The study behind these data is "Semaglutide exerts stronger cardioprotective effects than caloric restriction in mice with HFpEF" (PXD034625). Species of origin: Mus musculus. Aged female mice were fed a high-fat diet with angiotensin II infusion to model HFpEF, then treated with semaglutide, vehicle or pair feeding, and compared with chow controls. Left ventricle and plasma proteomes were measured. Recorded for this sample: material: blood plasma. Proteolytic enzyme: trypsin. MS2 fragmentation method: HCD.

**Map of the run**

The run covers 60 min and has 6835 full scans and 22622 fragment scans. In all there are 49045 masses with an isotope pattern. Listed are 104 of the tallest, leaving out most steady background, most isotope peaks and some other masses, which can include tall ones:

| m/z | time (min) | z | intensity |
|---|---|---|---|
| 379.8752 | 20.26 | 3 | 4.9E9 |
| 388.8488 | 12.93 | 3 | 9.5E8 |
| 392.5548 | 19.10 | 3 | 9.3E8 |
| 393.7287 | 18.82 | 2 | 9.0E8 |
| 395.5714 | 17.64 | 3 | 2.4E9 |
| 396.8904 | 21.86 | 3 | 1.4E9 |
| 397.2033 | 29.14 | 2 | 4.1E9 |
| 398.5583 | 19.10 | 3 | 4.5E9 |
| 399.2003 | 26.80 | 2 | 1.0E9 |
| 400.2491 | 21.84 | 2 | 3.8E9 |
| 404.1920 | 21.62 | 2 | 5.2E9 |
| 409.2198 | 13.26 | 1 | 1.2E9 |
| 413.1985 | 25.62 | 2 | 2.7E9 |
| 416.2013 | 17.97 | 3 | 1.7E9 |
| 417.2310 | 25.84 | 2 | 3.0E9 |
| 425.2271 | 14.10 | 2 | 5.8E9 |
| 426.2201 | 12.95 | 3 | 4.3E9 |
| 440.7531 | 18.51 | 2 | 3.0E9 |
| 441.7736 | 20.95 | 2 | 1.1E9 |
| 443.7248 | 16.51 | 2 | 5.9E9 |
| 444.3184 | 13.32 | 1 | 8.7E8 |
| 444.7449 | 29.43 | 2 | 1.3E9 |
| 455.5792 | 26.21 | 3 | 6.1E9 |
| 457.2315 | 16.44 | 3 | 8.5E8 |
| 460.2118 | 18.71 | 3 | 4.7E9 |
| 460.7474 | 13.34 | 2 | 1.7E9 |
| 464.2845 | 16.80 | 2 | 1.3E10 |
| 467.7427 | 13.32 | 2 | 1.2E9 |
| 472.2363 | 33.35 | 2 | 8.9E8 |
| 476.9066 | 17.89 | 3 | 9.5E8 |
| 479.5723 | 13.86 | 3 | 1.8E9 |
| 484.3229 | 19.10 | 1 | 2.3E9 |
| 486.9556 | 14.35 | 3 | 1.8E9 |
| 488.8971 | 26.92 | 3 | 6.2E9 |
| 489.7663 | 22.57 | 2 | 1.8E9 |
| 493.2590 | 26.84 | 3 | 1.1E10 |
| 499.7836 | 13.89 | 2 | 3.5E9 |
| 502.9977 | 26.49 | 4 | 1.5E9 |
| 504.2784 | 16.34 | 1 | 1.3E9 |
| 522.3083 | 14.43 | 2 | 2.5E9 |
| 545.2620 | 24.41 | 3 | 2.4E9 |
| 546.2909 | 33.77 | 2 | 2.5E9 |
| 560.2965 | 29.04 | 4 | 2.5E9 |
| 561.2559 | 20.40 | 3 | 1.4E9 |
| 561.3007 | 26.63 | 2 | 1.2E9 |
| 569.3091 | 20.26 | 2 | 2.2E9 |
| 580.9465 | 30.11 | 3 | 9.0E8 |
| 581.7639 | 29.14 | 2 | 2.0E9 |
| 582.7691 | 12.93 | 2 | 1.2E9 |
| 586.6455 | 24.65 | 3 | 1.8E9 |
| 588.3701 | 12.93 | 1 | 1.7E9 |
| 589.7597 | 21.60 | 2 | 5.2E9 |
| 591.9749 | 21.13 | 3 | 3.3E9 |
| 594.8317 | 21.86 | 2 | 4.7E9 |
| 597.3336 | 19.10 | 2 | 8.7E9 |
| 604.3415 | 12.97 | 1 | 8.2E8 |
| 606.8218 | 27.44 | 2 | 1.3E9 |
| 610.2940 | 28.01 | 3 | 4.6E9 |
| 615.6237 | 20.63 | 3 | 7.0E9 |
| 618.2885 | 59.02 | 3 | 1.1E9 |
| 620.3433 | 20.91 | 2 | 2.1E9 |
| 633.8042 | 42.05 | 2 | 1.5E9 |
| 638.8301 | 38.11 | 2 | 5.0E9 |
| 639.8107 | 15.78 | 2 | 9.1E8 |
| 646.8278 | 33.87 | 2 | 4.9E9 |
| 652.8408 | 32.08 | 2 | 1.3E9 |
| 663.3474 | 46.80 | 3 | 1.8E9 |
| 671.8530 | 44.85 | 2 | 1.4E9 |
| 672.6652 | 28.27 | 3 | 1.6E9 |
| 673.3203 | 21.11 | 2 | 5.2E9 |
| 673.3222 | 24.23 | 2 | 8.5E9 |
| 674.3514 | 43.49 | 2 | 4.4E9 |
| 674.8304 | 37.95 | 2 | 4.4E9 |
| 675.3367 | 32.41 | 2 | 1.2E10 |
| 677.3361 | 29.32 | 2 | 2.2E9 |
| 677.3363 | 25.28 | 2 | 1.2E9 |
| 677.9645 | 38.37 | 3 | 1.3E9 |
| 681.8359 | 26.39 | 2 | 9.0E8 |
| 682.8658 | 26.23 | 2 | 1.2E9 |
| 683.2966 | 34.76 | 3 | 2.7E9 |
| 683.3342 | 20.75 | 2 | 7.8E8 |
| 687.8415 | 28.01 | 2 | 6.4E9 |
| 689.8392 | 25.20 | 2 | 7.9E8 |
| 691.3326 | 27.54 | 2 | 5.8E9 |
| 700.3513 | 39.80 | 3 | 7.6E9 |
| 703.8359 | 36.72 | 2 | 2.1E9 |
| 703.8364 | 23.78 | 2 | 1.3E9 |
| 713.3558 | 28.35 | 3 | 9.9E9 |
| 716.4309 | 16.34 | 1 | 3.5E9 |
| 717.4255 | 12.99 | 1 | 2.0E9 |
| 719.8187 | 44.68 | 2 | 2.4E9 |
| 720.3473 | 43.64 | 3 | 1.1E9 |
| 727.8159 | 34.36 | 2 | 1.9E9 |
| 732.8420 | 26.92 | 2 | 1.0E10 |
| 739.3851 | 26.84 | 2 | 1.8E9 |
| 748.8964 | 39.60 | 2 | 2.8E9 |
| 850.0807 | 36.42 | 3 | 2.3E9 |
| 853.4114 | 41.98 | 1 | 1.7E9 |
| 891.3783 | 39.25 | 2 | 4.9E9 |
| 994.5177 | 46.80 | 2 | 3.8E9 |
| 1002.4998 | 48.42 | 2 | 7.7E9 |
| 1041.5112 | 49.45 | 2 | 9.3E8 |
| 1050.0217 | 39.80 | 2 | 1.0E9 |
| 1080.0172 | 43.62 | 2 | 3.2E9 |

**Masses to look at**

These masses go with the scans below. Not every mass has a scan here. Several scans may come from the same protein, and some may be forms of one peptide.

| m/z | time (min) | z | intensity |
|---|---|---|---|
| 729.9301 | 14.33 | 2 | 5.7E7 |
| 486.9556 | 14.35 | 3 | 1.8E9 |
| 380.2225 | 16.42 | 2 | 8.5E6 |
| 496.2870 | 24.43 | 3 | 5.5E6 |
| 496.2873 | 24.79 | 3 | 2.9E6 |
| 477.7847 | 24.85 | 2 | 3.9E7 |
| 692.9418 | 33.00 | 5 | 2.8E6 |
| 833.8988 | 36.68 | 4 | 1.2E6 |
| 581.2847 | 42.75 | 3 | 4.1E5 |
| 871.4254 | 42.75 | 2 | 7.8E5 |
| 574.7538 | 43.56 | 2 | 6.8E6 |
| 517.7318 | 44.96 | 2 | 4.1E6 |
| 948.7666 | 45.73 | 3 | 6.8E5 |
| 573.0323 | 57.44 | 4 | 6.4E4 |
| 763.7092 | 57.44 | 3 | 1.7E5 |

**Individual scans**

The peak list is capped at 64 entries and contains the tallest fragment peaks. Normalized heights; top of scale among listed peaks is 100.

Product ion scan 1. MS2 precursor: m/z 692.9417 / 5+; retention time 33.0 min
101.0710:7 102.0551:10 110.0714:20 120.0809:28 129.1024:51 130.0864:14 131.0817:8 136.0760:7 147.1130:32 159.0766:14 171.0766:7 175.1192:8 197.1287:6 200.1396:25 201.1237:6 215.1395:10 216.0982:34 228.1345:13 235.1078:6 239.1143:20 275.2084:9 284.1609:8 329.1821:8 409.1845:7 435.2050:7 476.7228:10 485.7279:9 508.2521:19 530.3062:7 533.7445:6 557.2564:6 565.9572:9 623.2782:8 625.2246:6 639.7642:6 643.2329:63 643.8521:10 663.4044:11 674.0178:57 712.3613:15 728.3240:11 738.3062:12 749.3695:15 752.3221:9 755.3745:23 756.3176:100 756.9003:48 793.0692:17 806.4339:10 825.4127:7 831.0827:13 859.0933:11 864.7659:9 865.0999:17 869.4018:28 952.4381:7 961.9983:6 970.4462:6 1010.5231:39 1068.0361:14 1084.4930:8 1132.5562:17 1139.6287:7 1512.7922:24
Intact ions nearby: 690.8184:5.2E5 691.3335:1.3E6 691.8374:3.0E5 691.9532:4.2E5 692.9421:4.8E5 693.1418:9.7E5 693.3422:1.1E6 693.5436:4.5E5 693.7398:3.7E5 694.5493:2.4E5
Explained peaks: 102.0551 (imm(E)), 110.0714 (imm(H)), 120.0809 (imm(F)), 129.1024 (y1-H2O), 130.0864 (y1-NH3), 147.1130 (y1), 197.1287 (VP internal), 200.1396 (NI-CO internal), 201.1237 (TV internal), 215.1395 (LT internal), 216.0982 (TN internal), 228.1345 (NI internal), 235.1078 (FS internal), 239.1143 (b2), 275.2084 (y2), 329.1821 (LTN internal), 409.1845 (PSSH internal), 435.2050 (b8 2+), 476.7228 (b9-H2O 2+), 485.7279 (b9 2+), 508.2521 (PSSHV internal), 533.7445 (b10-H2O 2+), 625.2246 (b6-H2O), 643.2329 (b6), 643.8521 (y12 2+), 663.4044 (y6), 674.0178 (y19 3+), 712.3613 (y20 3+), 728.3240 (a7), 738.3062 (b7-H2O), 755.3745 (y21 3+), 756.3176 (b7), 756.9003 (y14 2+), 793.0692 (y22 3+), 806.4339 (y15 2+), 831.0827 (y23 3+), 864.7659 (y24 3+), 865.0999 (y24 3+ isotope), 869.4018 (b8), 952.4381 (b9-H2O), 961.9983 (y18 2+), 970.4462 (b9), 1010.5231 (y19 2+), 1068.0361 (y20 2+), 1084.4930 (b10), 1132.5562 (y21 2+), 1139.6287 (y11), 1512.7922 (y14)
Likeliest peptide: THSDSDILTNIEDPSSHVPEFSSSSKTSTVKK [99%]
From: Fibrinogen alpha chain (Fga, E9PV24)

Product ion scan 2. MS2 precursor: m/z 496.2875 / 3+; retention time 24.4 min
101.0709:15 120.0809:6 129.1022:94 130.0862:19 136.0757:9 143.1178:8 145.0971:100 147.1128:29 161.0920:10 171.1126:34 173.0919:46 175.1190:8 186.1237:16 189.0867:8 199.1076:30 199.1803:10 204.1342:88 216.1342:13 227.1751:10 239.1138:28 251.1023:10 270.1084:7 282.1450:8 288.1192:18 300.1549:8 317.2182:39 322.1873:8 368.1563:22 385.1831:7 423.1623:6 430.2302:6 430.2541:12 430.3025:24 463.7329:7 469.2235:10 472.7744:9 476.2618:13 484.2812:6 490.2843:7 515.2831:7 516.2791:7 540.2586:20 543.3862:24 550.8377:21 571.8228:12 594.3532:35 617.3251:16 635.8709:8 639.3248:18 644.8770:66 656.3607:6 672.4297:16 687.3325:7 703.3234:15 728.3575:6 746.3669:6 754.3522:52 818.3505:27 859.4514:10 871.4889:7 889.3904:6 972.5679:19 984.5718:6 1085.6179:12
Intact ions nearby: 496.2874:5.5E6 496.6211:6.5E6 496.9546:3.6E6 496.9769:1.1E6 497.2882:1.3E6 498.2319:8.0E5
Explained peaks: 129.1022 (y1-H2O), 130.0862 (y1-NH3), 147.1128 (y1), 161.0920 (TS-CO internal), 171.1126 (a2), 186.1237 (y2-H2O), 189.0867 (TS internal), 199.1076 (b2), 199.1803 (LL-CO internal), 204.1342 (y2), 216.1342 (SK internal), 227.1751 (LL internal), 282.1450 (b3-H2O), 300.1549 (b3), 317.2182 (y3), 430.2541 (y12 3+), 430.3025 (y4), 463.7329 (b9-H2O 2+), 490.2843 (prec-H2O 3+), 515.2831 (b5), 543.3862 (y5), 550.8377 (y10 2+), 594.3532 (y11 2+), 635.8709 (y12-H2O 2+), 644.8770 (y12 2+), 672.4297 (y6), 687.3325 (b7), 972.5679 (y9)
Likeliest peptide: [+27.9949]-AVTSKGDKELLIGK [85%]
From: Fibrinogen alpha chain (Fga, E9PV24)

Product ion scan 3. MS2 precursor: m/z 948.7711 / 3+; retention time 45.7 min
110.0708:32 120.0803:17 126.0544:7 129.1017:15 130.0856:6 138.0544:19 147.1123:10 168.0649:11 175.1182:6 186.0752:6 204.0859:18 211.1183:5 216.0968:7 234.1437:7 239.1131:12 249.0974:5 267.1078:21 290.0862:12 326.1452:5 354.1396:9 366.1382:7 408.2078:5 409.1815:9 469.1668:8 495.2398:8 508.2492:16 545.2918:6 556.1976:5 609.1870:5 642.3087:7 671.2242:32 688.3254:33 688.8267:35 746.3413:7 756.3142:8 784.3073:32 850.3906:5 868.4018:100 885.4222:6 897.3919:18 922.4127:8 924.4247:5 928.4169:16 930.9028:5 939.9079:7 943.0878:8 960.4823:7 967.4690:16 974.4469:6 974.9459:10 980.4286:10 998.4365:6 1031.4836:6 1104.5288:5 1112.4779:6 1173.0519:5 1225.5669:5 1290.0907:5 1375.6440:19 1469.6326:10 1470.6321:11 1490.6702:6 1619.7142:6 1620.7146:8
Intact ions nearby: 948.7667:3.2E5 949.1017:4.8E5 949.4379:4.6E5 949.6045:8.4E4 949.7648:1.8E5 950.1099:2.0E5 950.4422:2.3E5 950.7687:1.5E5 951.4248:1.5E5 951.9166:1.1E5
Explained peaks: 110.0708 (imm(H)), 120.0803 (imm(F)), 129.1017 (y1-H2O), 130.0856 (y1-NH3), 147.1123 (y1), 216.0968 (TN internal), 234.1437 (y2), 239.1131 (a2), 249.0974 (b2-H2O), 267.1078 (b2), 326.1452 (a3), 354.1396 (b3), 408.2078 (y4), 409.1815 (PSSH internal), 469.1668 (b4), 495.2398 (y5), 508.2492 (PSSHV internal), 556.1976 (b5), 642.3087 (y6), 671.2242 (b6), 688.3254 (y13 2+), 688.8267 (y13 2+ isotope), 756.3142 (a7), 784.3073 (b7), 850.3906 (y8-H2O), 868.4018 (y8), 897.3919 (b8), 930.9028 (b17-NH3 2+), 943.0878 (prec-NH3 3+), 967.4690 (y9), 974.4469 (y18 2+), 974.9459 (y18 2+ isotope), 980.4286 (b9-H2O), 998.4365 (b9), 1104.5288 (y10), 1112.4779 (b10), 1225.5669 (b11), 1375.6440 (y13), 1469.6326 (b13), 1470.6321 (b13 isotope), 1490.6702 (y14), 1619.7142 (y15), 1620.7146 (y15 isotope)
Likeliest peptide: [+27.9949]-THSDSDILTNIEDPSSHVPEFSSSSK [80%]; or T[+27.9949]HSDSDILTNIEDPSSHVPEFSSSSK [5%]
These differ only in where the modification sits.
From: Fibrinogen alpha chain (Fga, E9PV24)

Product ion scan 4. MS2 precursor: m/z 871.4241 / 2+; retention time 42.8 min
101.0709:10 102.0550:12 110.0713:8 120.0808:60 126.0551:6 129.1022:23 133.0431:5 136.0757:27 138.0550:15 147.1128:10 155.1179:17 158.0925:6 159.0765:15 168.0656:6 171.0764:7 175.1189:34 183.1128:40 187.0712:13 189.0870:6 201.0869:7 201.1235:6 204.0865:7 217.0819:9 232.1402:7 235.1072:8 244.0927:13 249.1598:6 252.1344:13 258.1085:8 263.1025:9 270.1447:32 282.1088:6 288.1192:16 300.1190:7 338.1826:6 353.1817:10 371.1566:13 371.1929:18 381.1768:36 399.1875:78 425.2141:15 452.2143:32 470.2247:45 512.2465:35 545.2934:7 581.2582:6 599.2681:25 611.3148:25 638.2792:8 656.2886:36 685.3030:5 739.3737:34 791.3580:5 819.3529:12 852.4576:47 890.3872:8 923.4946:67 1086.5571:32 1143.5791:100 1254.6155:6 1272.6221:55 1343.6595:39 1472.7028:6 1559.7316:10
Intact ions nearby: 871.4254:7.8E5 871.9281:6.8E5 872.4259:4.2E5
Explained peaks: 101.0709 (imm(Q)), 102.0550 (imm(E)), 136.0757 (imm(Y)), 155.1179 (a2), 158.0925 (y1-NH3), 159.0765 (EG-CO internal), 175.1189 (y1), 183.1128 (b2), 187.0712 (EG internal), 189.0870 (SE-CO internal), 201.0869 (EA internal), 217.0819 (SE internal), 235.1072 (YA internal), 252.1344 (b3-H2O), 258.1085 (AEG internal), 270.1447 (b3), 288.1192 (SEA internal), 338.1826 (y2), 371.1929 (a4), 381.1768 (b4-H2O), 399.1875 (b4), 425.2141 (y3), 452.2143 (b5-H2O), 470.2247 (b5), 512.2465 (y4), 581.2582 (b6-H2O), 599.2681 (b6), 611.3148 (y5), 638.2792 (b7-H2O), 656.2886 (b7), 739.3737 (y6), 791.3580 (a8), 819.3529 (b8), 852.4576 (y7), 890.3872 (b9), 923.4946 (y8), 1086.5571 (y9), 1143.5791 (y10), 1254.6155 (y11-H2O), 1272.6221 (y11), 1343.6595 (y12), 1472.7028 (y13), 1559.7316 (y14)
Likeliest peptide: [+26.0157]-VGSEAEGYALQVSSYR [85%]
From: Fibrinogen alpha chain (Fga, E9PV24)

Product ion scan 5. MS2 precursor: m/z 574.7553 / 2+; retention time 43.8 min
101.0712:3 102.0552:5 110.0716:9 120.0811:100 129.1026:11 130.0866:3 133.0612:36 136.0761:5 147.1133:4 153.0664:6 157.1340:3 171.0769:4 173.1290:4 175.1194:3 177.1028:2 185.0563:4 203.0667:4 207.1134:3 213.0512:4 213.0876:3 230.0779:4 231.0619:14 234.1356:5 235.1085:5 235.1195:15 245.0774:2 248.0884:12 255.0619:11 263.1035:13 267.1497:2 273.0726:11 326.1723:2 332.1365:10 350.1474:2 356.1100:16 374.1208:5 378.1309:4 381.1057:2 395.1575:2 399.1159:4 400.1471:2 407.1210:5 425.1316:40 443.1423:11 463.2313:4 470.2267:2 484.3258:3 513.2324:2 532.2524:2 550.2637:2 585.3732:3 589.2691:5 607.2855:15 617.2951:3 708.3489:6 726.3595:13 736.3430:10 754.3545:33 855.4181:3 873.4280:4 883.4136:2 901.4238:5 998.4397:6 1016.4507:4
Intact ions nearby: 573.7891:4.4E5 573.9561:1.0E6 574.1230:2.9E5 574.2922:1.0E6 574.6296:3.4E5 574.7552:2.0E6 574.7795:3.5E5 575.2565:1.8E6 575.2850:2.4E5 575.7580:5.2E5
Explained peaks: 110.0716 (imm(H)), 120.0811 (imm(F)), 133.0612 (y1), 213.0876 (PD internal), 230.0779 (y2-H2O), 231.0619 (y2-NH3), 235.1085 (FD-CO internal), 235.1195 (b2), 248.0884 (y2), 263.1035 (FD internal), 326.1723 (PDL internal), 332.1365 (b3-H2O), 350.1474 (b3), 378.1309 (y3-NH3), 395.1575 (y3), 463.2313 (b4), 470.2267 (PDLSG internal), 532.2524 (b5-H2O), 550.2637 (b5), 589.2691 (b6-H2O), 607.2855 (b6), 617.2951 (PDLSGF internal), 726.3595 (a7), 736.3430 (b7-H2O), 754.3545 (b7), 873.4280 (a8), 883.4136 (b8-H2O), 901.4238 (b8), 998.4397 (b9-H2O), 1016.4507 (b9)
Likeliest peptide: HPDLSGFFDN [99%]
From: Fibrinogen alpha chain (Fga, E9PV24)

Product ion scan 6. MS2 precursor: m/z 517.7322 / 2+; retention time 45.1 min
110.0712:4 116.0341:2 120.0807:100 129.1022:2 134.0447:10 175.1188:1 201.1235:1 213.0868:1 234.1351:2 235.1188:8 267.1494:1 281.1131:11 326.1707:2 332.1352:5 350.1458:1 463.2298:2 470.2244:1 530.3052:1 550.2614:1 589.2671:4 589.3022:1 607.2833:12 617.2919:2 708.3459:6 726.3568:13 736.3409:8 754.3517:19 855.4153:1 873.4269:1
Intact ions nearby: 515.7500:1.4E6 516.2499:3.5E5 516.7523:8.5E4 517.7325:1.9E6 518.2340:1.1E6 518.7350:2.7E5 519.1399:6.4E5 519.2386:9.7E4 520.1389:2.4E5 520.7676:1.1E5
Against scan 5, this peptide measures about 114.05 Da lighter. Recurring here: scan 5's b2, b3, b4, b5, b6 and b7. Shifted by that mass: that scan's y2 to 134.0447 (y1 here), y3 to 281.1131 (y2 here).
Explained peaks: 110.0712 (imm(H)), 116.0341 (y1-H2O), 120.0807 (imm(F)), 134.0447 (y1), 201.1235 (LS internal), 213.0868 (PD internal), 235.1188 (b2), 281.1131 (y2), 326.1707 (PDL internal), 332.1352 (b3-H2O), 350.1458 (b3), 463.2298 (b4), 470.2244 (PDLSG internal), 550.2614 (b5), 589.2671 (b6-H2O), 607.2833 (b6), 617.2919 (PDLSGF internal), 726.3568 (a7), 736.3409 (b7-H2O), 754.3517 (b7)
Likeliest peptide: HPDLSGFFD [99%]
From: Fibrinogen alpha chain (Fga, E9PV24)

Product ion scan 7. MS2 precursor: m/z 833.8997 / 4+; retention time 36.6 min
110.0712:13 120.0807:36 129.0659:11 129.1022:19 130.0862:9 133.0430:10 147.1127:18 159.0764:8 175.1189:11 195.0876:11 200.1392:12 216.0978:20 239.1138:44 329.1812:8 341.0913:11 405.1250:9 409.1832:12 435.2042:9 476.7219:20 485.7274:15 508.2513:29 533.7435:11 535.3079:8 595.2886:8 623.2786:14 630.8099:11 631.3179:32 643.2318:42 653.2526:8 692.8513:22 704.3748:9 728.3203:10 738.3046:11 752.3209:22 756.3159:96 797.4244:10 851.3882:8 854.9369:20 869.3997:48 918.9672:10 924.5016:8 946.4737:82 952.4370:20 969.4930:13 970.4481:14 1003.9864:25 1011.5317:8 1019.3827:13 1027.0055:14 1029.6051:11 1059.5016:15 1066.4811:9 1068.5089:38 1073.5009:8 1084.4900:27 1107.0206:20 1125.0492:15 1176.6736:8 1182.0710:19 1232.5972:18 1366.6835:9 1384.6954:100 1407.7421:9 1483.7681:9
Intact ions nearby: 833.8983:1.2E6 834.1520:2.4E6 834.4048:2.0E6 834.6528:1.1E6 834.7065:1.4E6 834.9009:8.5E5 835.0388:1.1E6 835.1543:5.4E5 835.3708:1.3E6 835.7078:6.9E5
Against scan 1, the neutral mass is about 128.10 Da lighter. The peaks in common include that scan's b6, b7, b8, b8 2+, b9, b9 2+, b10 and y1. Moved by the same mass, divided by the ion's charge: that scan's y6 to 535.3079 (y5 here), y11 to 1011.5317 (y10 here), y14 to 1384.6954 (y13 here), y14 2+ to 692.8513 (y13 2+ here), y19 2+ to 946.4737 (y18 2+ here).
Explained peaks: 110.0712 (imm(H)), 120.0807 (imm(F)), 129.1022 (y1-H2O), 130.0862 (y1-NH3), 147.1127 (y1), 216.0978 (TN internal), 239.1138 (b2), 329.1812 (LTN internal), 405.1250 (SDSD internal), 409.1832 (PSSH internal), 435.2042 (b8 2+), 476.7219 (b9-H2O 2+), 485.7274 (b9 2+), 508.2513 (PSSHV internal), 533.7435 (b10-H2O 2+), 535.3079 (y5), 631.3179 (y18 3+), 643.2318 (b6), 692.8513 (y13 2+), 728.3203 (a7), 738.3046 (b7-H2O), 756.3159 (b7), 851.3882 (b8-H2O), 869.3997 (b8), 924.5016 (y9), 946.4737 (y18 2+), 952.4370 (b9-H2O), 970.4481 (b9), 1003.9864 (y19 2+), 1011.5317 (y10), 1059.5016 (y20-H2O 2+), 1066.4811 (b10-H2O), 1068.5089 (y20 2+), 1084.4900 (b10), 1125.0492 (y21 2+), 1182.0710 (y22 2+), 1232.5972 (y23 2+), 1366.6835 (y13-H2O), 1384.6954 (y13), 1483.7681 (y14)
Likeliest peptide: THSDSDILTNIEDPSSHVPEFSSSSKTSTVK [99%]
From: Fibrinogen alpha chain (Fga, E9PV24)

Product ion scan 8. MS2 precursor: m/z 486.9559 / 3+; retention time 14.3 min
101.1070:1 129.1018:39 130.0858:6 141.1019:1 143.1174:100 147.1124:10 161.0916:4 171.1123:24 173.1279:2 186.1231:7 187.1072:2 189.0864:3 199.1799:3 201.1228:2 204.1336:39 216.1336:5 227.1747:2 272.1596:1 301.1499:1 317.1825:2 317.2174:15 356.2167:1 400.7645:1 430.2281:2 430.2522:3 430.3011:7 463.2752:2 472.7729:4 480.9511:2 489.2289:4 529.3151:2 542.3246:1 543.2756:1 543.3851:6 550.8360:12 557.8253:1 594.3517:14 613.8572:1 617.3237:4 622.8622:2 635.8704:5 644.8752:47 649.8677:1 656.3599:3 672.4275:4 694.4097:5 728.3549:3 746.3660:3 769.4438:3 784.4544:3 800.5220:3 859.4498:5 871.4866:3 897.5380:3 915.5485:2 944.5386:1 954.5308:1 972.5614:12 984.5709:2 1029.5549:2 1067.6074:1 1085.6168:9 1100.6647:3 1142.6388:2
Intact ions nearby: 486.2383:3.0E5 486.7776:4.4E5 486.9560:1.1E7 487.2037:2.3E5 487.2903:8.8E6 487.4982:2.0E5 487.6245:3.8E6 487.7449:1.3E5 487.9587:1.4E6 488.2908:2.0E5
Against scan 2, the neutral mass is about 27.99 Da lighter. Shared peaks include that scan's y4, y5, y6, y9, y10 2+, y11 2+, y12 2+ and y12 3+. Shifted by that mass: that scan's b2 to 171.1123, b3 to 272.1596.
Explained peaks: 101.1070 (imm(K)), 129.1018 (y1-H2O), 130.0858 (y1-NH3), 143.1174 (a2), 147.1124 (y1), 161.0916 (TS-CO internal), 171.1123 (b2), 173.1279 (VT-CO internal), 186.1231 (y2-H2O), 187.1072 (y2-NH3), 189.0864 (TS internal), 199.1799 (LL-CO internal), 201.1228 (VT internal), 204.1336 (y2), 216.1336 (SK internal), 227.1747 (LL internal), 272.1596 (b3), 301.1499 (KGD internal), 317.1825 (TSK internal), 317.2174 (y3), 356.2167 (ELL internal), 400.7645 (y7 2+), 430.2522 (y12 3+), 430.3011 (y4), 463.2752 (y13 3+), 480.9511 (prec-H2O 3+), 542.3246 (y10-NH3 2+), 543.3851 (y5), 550.8360 (y10 2+), 594.3517 (y11 2+), 635.8704 (y12-H2O 2+), 644.8752 (y12 2+), 672.4275 (y6), 694.4097 (y13 2+), 800.5220 (y7), 897.5380 (y8-H2O), 915.5485 (y8), 972.5614 (y9), 1029.5549 (b10), 1100.6647 (y10), 1142.6388 (b11)
Likeliest peptide: AVTSKGDKELLIGK [99%]
From: Fibrinogen alpha chain (Fga, E9PV24)

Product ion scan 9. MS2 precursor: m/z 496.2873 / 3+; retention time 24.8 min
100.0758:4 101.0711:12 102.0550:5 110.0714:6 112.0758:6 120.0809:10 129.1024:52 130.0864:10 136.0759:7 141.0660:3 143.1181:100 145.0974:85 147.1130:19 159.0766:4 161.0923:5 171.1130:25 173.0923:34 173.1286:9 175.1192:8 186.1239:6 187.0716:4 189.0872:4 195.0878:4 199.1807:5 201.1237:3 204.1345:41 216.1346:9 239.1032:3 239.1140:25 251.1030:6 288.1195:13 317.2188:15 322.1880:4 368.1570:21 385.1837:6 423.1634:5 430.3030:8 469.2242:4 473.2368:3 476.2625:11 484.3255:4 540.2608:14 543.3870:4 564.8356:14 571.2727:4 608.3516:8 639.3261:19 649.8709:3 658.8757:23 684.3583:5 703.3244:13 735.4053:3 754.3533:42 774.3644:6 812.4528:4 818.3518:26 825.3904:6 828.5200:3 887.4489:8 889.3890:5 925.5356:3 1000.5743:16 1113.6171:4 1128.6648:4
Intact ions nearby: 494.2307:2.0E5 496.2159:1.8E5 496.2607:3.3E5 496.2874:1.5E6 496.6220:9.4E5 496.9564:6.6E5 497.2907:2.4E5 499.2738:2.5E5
The same precursor as scan 2 and at about the same time. A modification may sit on another residue here, which would move the fragments between the two sites. Recurring here: scan 2's y1, y2, y3, y4 and y5.
Explained peaks: 102.0550 (imm(E)), 129.1024 (y1-H2O), 130.0864 (y1-NH3), 143.1181 (a2), 147.1130 (y1), 171.1130 (b2), 186.1239 (y2-H2O), 204.1345 (y2), 317.2188 (y3), 430.3030 (y4), 543.3870 (y5), 564.8356 (y10 2+), 608.3516 (y11 2+), 649.8709 (y12-H2O 2+), 658.8757 (y12 2+), 828.5200 (y7), 925.5356 (y8-H2O), 1000.5743 (y9), 1128.6648 (y10)
Likeliest peptide: AVTSKGDK[+27.9949]ELLIGK [85%]
From: Fibrinogen alpha chain (Fga, E9PV24)

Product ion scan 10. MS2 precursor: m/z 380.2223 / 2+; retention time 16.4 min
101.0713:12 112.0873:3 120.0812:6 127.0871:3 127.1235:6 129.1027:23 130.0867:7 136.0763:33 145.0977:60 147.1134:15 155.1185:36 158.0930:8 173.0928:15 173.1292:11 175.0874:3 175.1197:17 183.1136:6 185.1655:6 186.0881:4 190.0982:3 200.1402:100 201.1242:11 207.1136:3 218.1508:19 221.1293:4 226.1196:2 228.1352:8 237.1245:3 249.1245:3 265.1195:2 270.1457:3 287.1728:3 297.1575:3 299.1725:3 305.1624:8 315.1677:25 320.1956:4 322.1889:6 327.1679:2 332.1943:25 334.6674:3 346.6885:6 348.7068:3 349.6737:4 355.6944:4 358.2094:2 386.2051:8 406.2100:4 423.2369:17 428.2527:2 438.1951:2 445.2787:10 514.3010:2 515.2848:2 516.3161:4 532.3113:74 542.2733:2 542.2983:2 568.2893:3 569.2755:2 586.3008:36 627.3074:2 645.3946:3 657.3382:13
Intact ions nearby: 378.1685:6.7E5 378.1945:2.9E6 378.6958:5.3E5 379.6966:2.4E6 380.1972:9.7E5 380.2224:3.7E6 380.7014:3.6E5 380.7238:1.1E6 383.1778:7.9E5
Explained peaks: 129.1027 (y1-H2O), 130.0867 (y1-NH3), 147.1134 (y1), 158.0930 (NA-CO internal), 186.0881 (NA internal), 200.1402 (a2), 201.1242 (y2-NH3), 218.1508 (y2), 228.1352 (b2), 287.1728 (a3), 297.1575 (b3-H2O), 299.1725 (LNA internal), 315.1677 (b3), 332.1943 (y3), 386.2051 (SLNA internal), 428.2527 (b4), 445.2787 (y4), 514.3010 (y5-H2O), 515.2848 (y5-NH3), 532.3113 (y5), 542.2983 (b5), 645.3946 (y6)
Likeliest peptide: [+57.0215]-GLSLNAK [85%]
From: Alpha-1-acid glycoprotein 2 (Orm2, P07361)

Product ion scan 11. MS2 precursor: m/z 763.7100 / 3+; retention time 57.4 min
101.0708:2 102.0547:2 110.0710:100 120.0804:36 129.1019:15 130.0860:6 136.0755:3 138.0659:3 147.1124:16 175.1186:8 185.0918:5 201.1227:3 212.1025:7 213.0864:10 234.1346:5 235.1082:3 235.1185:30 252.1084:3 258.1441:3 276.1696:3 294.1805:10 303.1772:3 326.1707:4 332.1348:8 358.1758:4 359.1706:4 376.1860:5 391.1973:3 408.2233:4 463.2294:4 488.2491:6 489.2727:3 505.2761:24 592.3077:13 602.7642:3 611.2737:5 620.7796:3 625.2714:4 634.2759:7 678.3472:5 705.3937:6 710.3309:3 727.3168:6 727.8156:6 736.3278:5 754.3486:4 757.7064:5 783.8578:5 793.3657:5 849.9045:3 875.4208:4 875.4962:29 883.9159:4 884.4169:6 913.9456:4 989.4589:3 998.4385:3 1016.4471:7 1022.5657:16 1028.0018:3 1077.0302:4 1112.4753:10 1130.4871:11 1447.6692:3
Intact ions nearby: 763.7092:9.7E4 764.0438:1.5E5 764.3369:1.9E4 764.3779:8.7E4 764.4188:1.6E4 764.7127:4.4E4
Relative to scan 5, this peptide measures about 1140.61 Da heavier. The peaks in common include that scan's b2, b4, b7 and b9.
Explained peaks: 110.0710 (imm(H)), 120.0804 (imm(F)), 129.1019 (y1-H2O), 130.0860 (y1-NH3), 147.1124 (y1), 185.0918 (SP internal), 201.1227 (LS internal), 212.1025 (PN internal), 213.0864 (PD internal), 235.1185 (b2), 252.1084 (NH internal), 258.1441 (LSG internal), 276.1696 (y2-H2O), 294.1805 (y2), 326.1707 (PDL internal), 332.1348 (b3-H2O), 359.1706 (PNF internal), 391.1973 (y3-NH3), 408.2233 (y3), 463.2294 (b4), 488.2491 (y4-NH3), 505.2761 (y4), 592.3077 (y5), 625.2714 (b11-H2O 2+), 634.2759 (b11 2+), 705.3937 (y6), 727.3168 (b13-H2O 2+), 727.8156 (b13-NH3 2+), 736.3278 (b13 2+), 754.3486 (b7), 757.7064 (prec-H2O 3+), 783.8578 (b14-H2O 2+), 875.4962 (y8), 883.9159 (b16-H2O 2+), 884.4169 (b16-H2O 2+ isotope), 913.9456 (y16 2+), 989.4589 (b18-H2O 2+), 998.4385 (b9-H2O), 1016.4471 (b9), 1022.5657 (y9), 1028.0018 (y18 2+), 1112.4753 (b10-H2O), 1130.4871 (b10)
Likeliest peptide: HPDLSGFFDNHFGLISPNFK [99%]
From: Fibrinogen alpha chain (Fga, E9PV24)

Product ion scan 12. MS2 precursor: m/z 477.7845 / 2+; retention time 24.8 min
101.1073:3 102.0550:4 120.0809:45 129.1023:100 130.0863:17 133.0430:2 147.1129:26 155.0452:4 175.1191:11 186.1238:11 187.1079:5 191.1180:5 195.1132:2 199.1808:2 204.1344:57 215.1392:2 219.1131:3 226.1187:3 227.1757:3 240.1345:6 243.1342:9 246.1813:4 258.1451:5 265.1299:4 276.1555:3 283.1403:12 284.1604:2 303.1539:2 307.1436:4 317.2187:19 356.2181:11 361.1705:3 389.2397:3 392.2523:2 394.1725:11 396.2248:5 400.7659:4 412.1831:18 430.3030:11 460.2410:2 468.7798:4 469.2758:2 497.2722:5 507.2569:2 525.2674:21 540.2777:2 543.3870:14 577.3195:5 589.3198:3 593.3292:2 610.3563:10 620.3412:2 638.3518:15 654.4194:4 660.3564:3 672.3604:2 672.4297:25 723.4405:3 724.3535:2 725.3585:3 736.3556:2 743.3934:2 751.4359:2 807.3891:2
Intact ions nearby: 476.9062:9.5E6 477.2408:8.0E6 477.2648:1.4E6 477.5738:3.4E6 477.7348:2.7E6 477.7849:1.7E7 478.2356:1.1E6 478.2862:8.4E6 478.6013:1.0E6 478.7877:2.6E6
Against scan 8, the neutral mass is about 504.29 Da lighter. Shared peaks include that scan's y1, y2, y3, y4, y5, y6 and y7 2+. Moved by the same mass: that scan's b10 to 525.2674 (b5 here), b11 to 638.3518 (b6 here).
Explained peaks: 101.1073 (imm(K)), 102.0550 (imm(E)), 129.1023 (y1-H2O), 130.0863 (y1-NH3), 147.1129 (y1), 155.0452 (b2), 186.1238 (y2-H2O), 187.1079 (y2-NH3), 199.1808 (LL-CO internal), 204.1344 (y2), 215.1392 (EL-CO internal), 226.1187 (D[-18.0106]K internal), 227.1757 (LL internal), 240.1345 (KE-H2O internal), 243.1342 (EL internal), 258.1451 (KE internal), 265.1299 (b3-H2O), 283.1403 (b3), 317.2187 (y3), 356.2181 (ELL internal), 392.2523 (y7-NH3 2+), 394.1725 (b4-H2O), 400.7659 (y7 2+), 412.1831 (b4), 430.3030 (y4), 468.7798 (prec-H2O 2+), 469.2758 (prec-NH3 2+), 497.2722 (a5), 507.2569 (b5-H2O), 525.2674 (b5), 543.3870 (y5), 610.3563 (a6), 620.3412 (b6-H2O), 638.3518 (b6), 654.4194 (y6-H2O), 672.4297 (y6), 723.4405 (a7), 751.4359 (b7)
Likeliest peptide: GD[-18.0106]KELLIGK [90%]
From: Fibrinogen alpha chain (Fga, E9PV24)

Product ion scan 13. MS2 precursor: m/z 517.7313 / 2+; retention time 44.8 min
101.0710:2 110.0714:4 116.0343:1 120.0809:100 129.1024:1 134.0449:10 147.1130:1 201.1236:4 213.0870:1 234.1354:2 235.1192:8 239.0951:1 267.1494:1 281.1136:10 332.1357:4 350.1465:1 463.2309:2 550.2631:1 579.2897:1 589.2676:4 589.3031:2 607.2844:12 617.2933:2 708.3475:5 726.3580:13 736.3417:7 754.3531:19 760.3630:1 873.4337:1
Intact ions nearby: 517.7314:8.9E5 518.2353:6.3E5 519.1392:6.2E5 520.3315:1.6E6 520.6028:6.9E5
The same precursor as scan 6 and at about the same time. Recurring here: scan 6's b2, b3, b4, b5, b6, b7, y1 and y2.
Explained peaks: 110.0714 (imm(H)), 116.0343 (y1-H2O), 120.0809 (imm(F)), 134.0449 (y1), 201.1236 (LS internal), 213.0870 (PD internal), 235.1192 (b2), 281.1136 (y2), 332.1357 (b3-H2O), 350.1465 (b3), 463.2309 (b4), 550.2631 (b5), 579.2897 (a6), 607.2844 (b6), 617.2933 (PDLSGF internal), 726.3580 (a7), 736.3417 (b7-H2O), 754.3531 (b7)
Likeliest peptide: HPDLSGFFD [99%]
From: Fibrinogen alpha chain (Fga, E9PV24)

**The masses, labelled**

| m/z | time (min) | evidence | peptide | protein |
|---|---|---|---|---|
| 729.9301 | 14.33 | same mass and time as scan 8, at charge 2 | AVTSKGDKELLIGK | Fga |
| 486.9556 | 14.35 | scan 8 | AVTSKGDKELLIGK | Fga |
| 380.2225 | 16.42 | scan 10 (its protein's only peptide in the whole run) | [+57.0215]-GLSLNAK | Orm2 (rests on one peptide) |
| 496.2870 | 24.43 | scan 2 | [+27.9949]-AVTSKGDKELLIGK | Fga |
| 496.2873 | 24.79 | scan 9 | AVTSKGDK[+27.9949]ELLIGK | Fga |
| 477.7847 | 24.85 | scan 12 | GD[-18.0106]KELLIGK | Fga |
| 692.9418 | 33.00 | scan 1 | THSDSDILTNIEDPSSHVPEFSSSSKTSTVKK | Fga |
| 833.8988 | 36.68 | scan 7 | THSDSDILTNIEDPSSHVPEFSSSSKTSTVK | Fga |
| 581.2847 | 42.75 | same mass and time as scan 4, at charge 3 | [+26.0157]-VGSEAEGYALQVSSYR | Fga |
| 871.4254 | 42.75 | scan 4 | [+26.0157]-VGSEAEGYALQVSSYR | Fga |
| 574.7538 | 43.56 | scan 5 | HPDLSGFFDN | Fga |
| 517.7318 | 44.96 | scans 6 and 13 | HPDLSGFFD | Fga |
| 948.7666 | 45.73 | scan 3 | [+27.9949]-THSDSDILTNIEDPSSHVPEFSSSSK (site uncertain) | Fga |
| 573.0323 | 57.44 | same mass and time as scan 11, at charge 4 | HPDLSGFFDNHFGLISPNFK | Fga |
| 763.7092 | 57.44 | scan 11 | HPDLSGFFDNHFGLISPNFK | Fga |

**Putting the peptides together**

- Scans 1, 2, 3, 4, 5, 6, 7, 8, 9, 11, 12 and 13: 9 peptides of Fibrinogen alpha chain (Fga, E9PV24). These scans cover residues 380-393, 461-480, 486-517 and 667-682 of its 789 residues.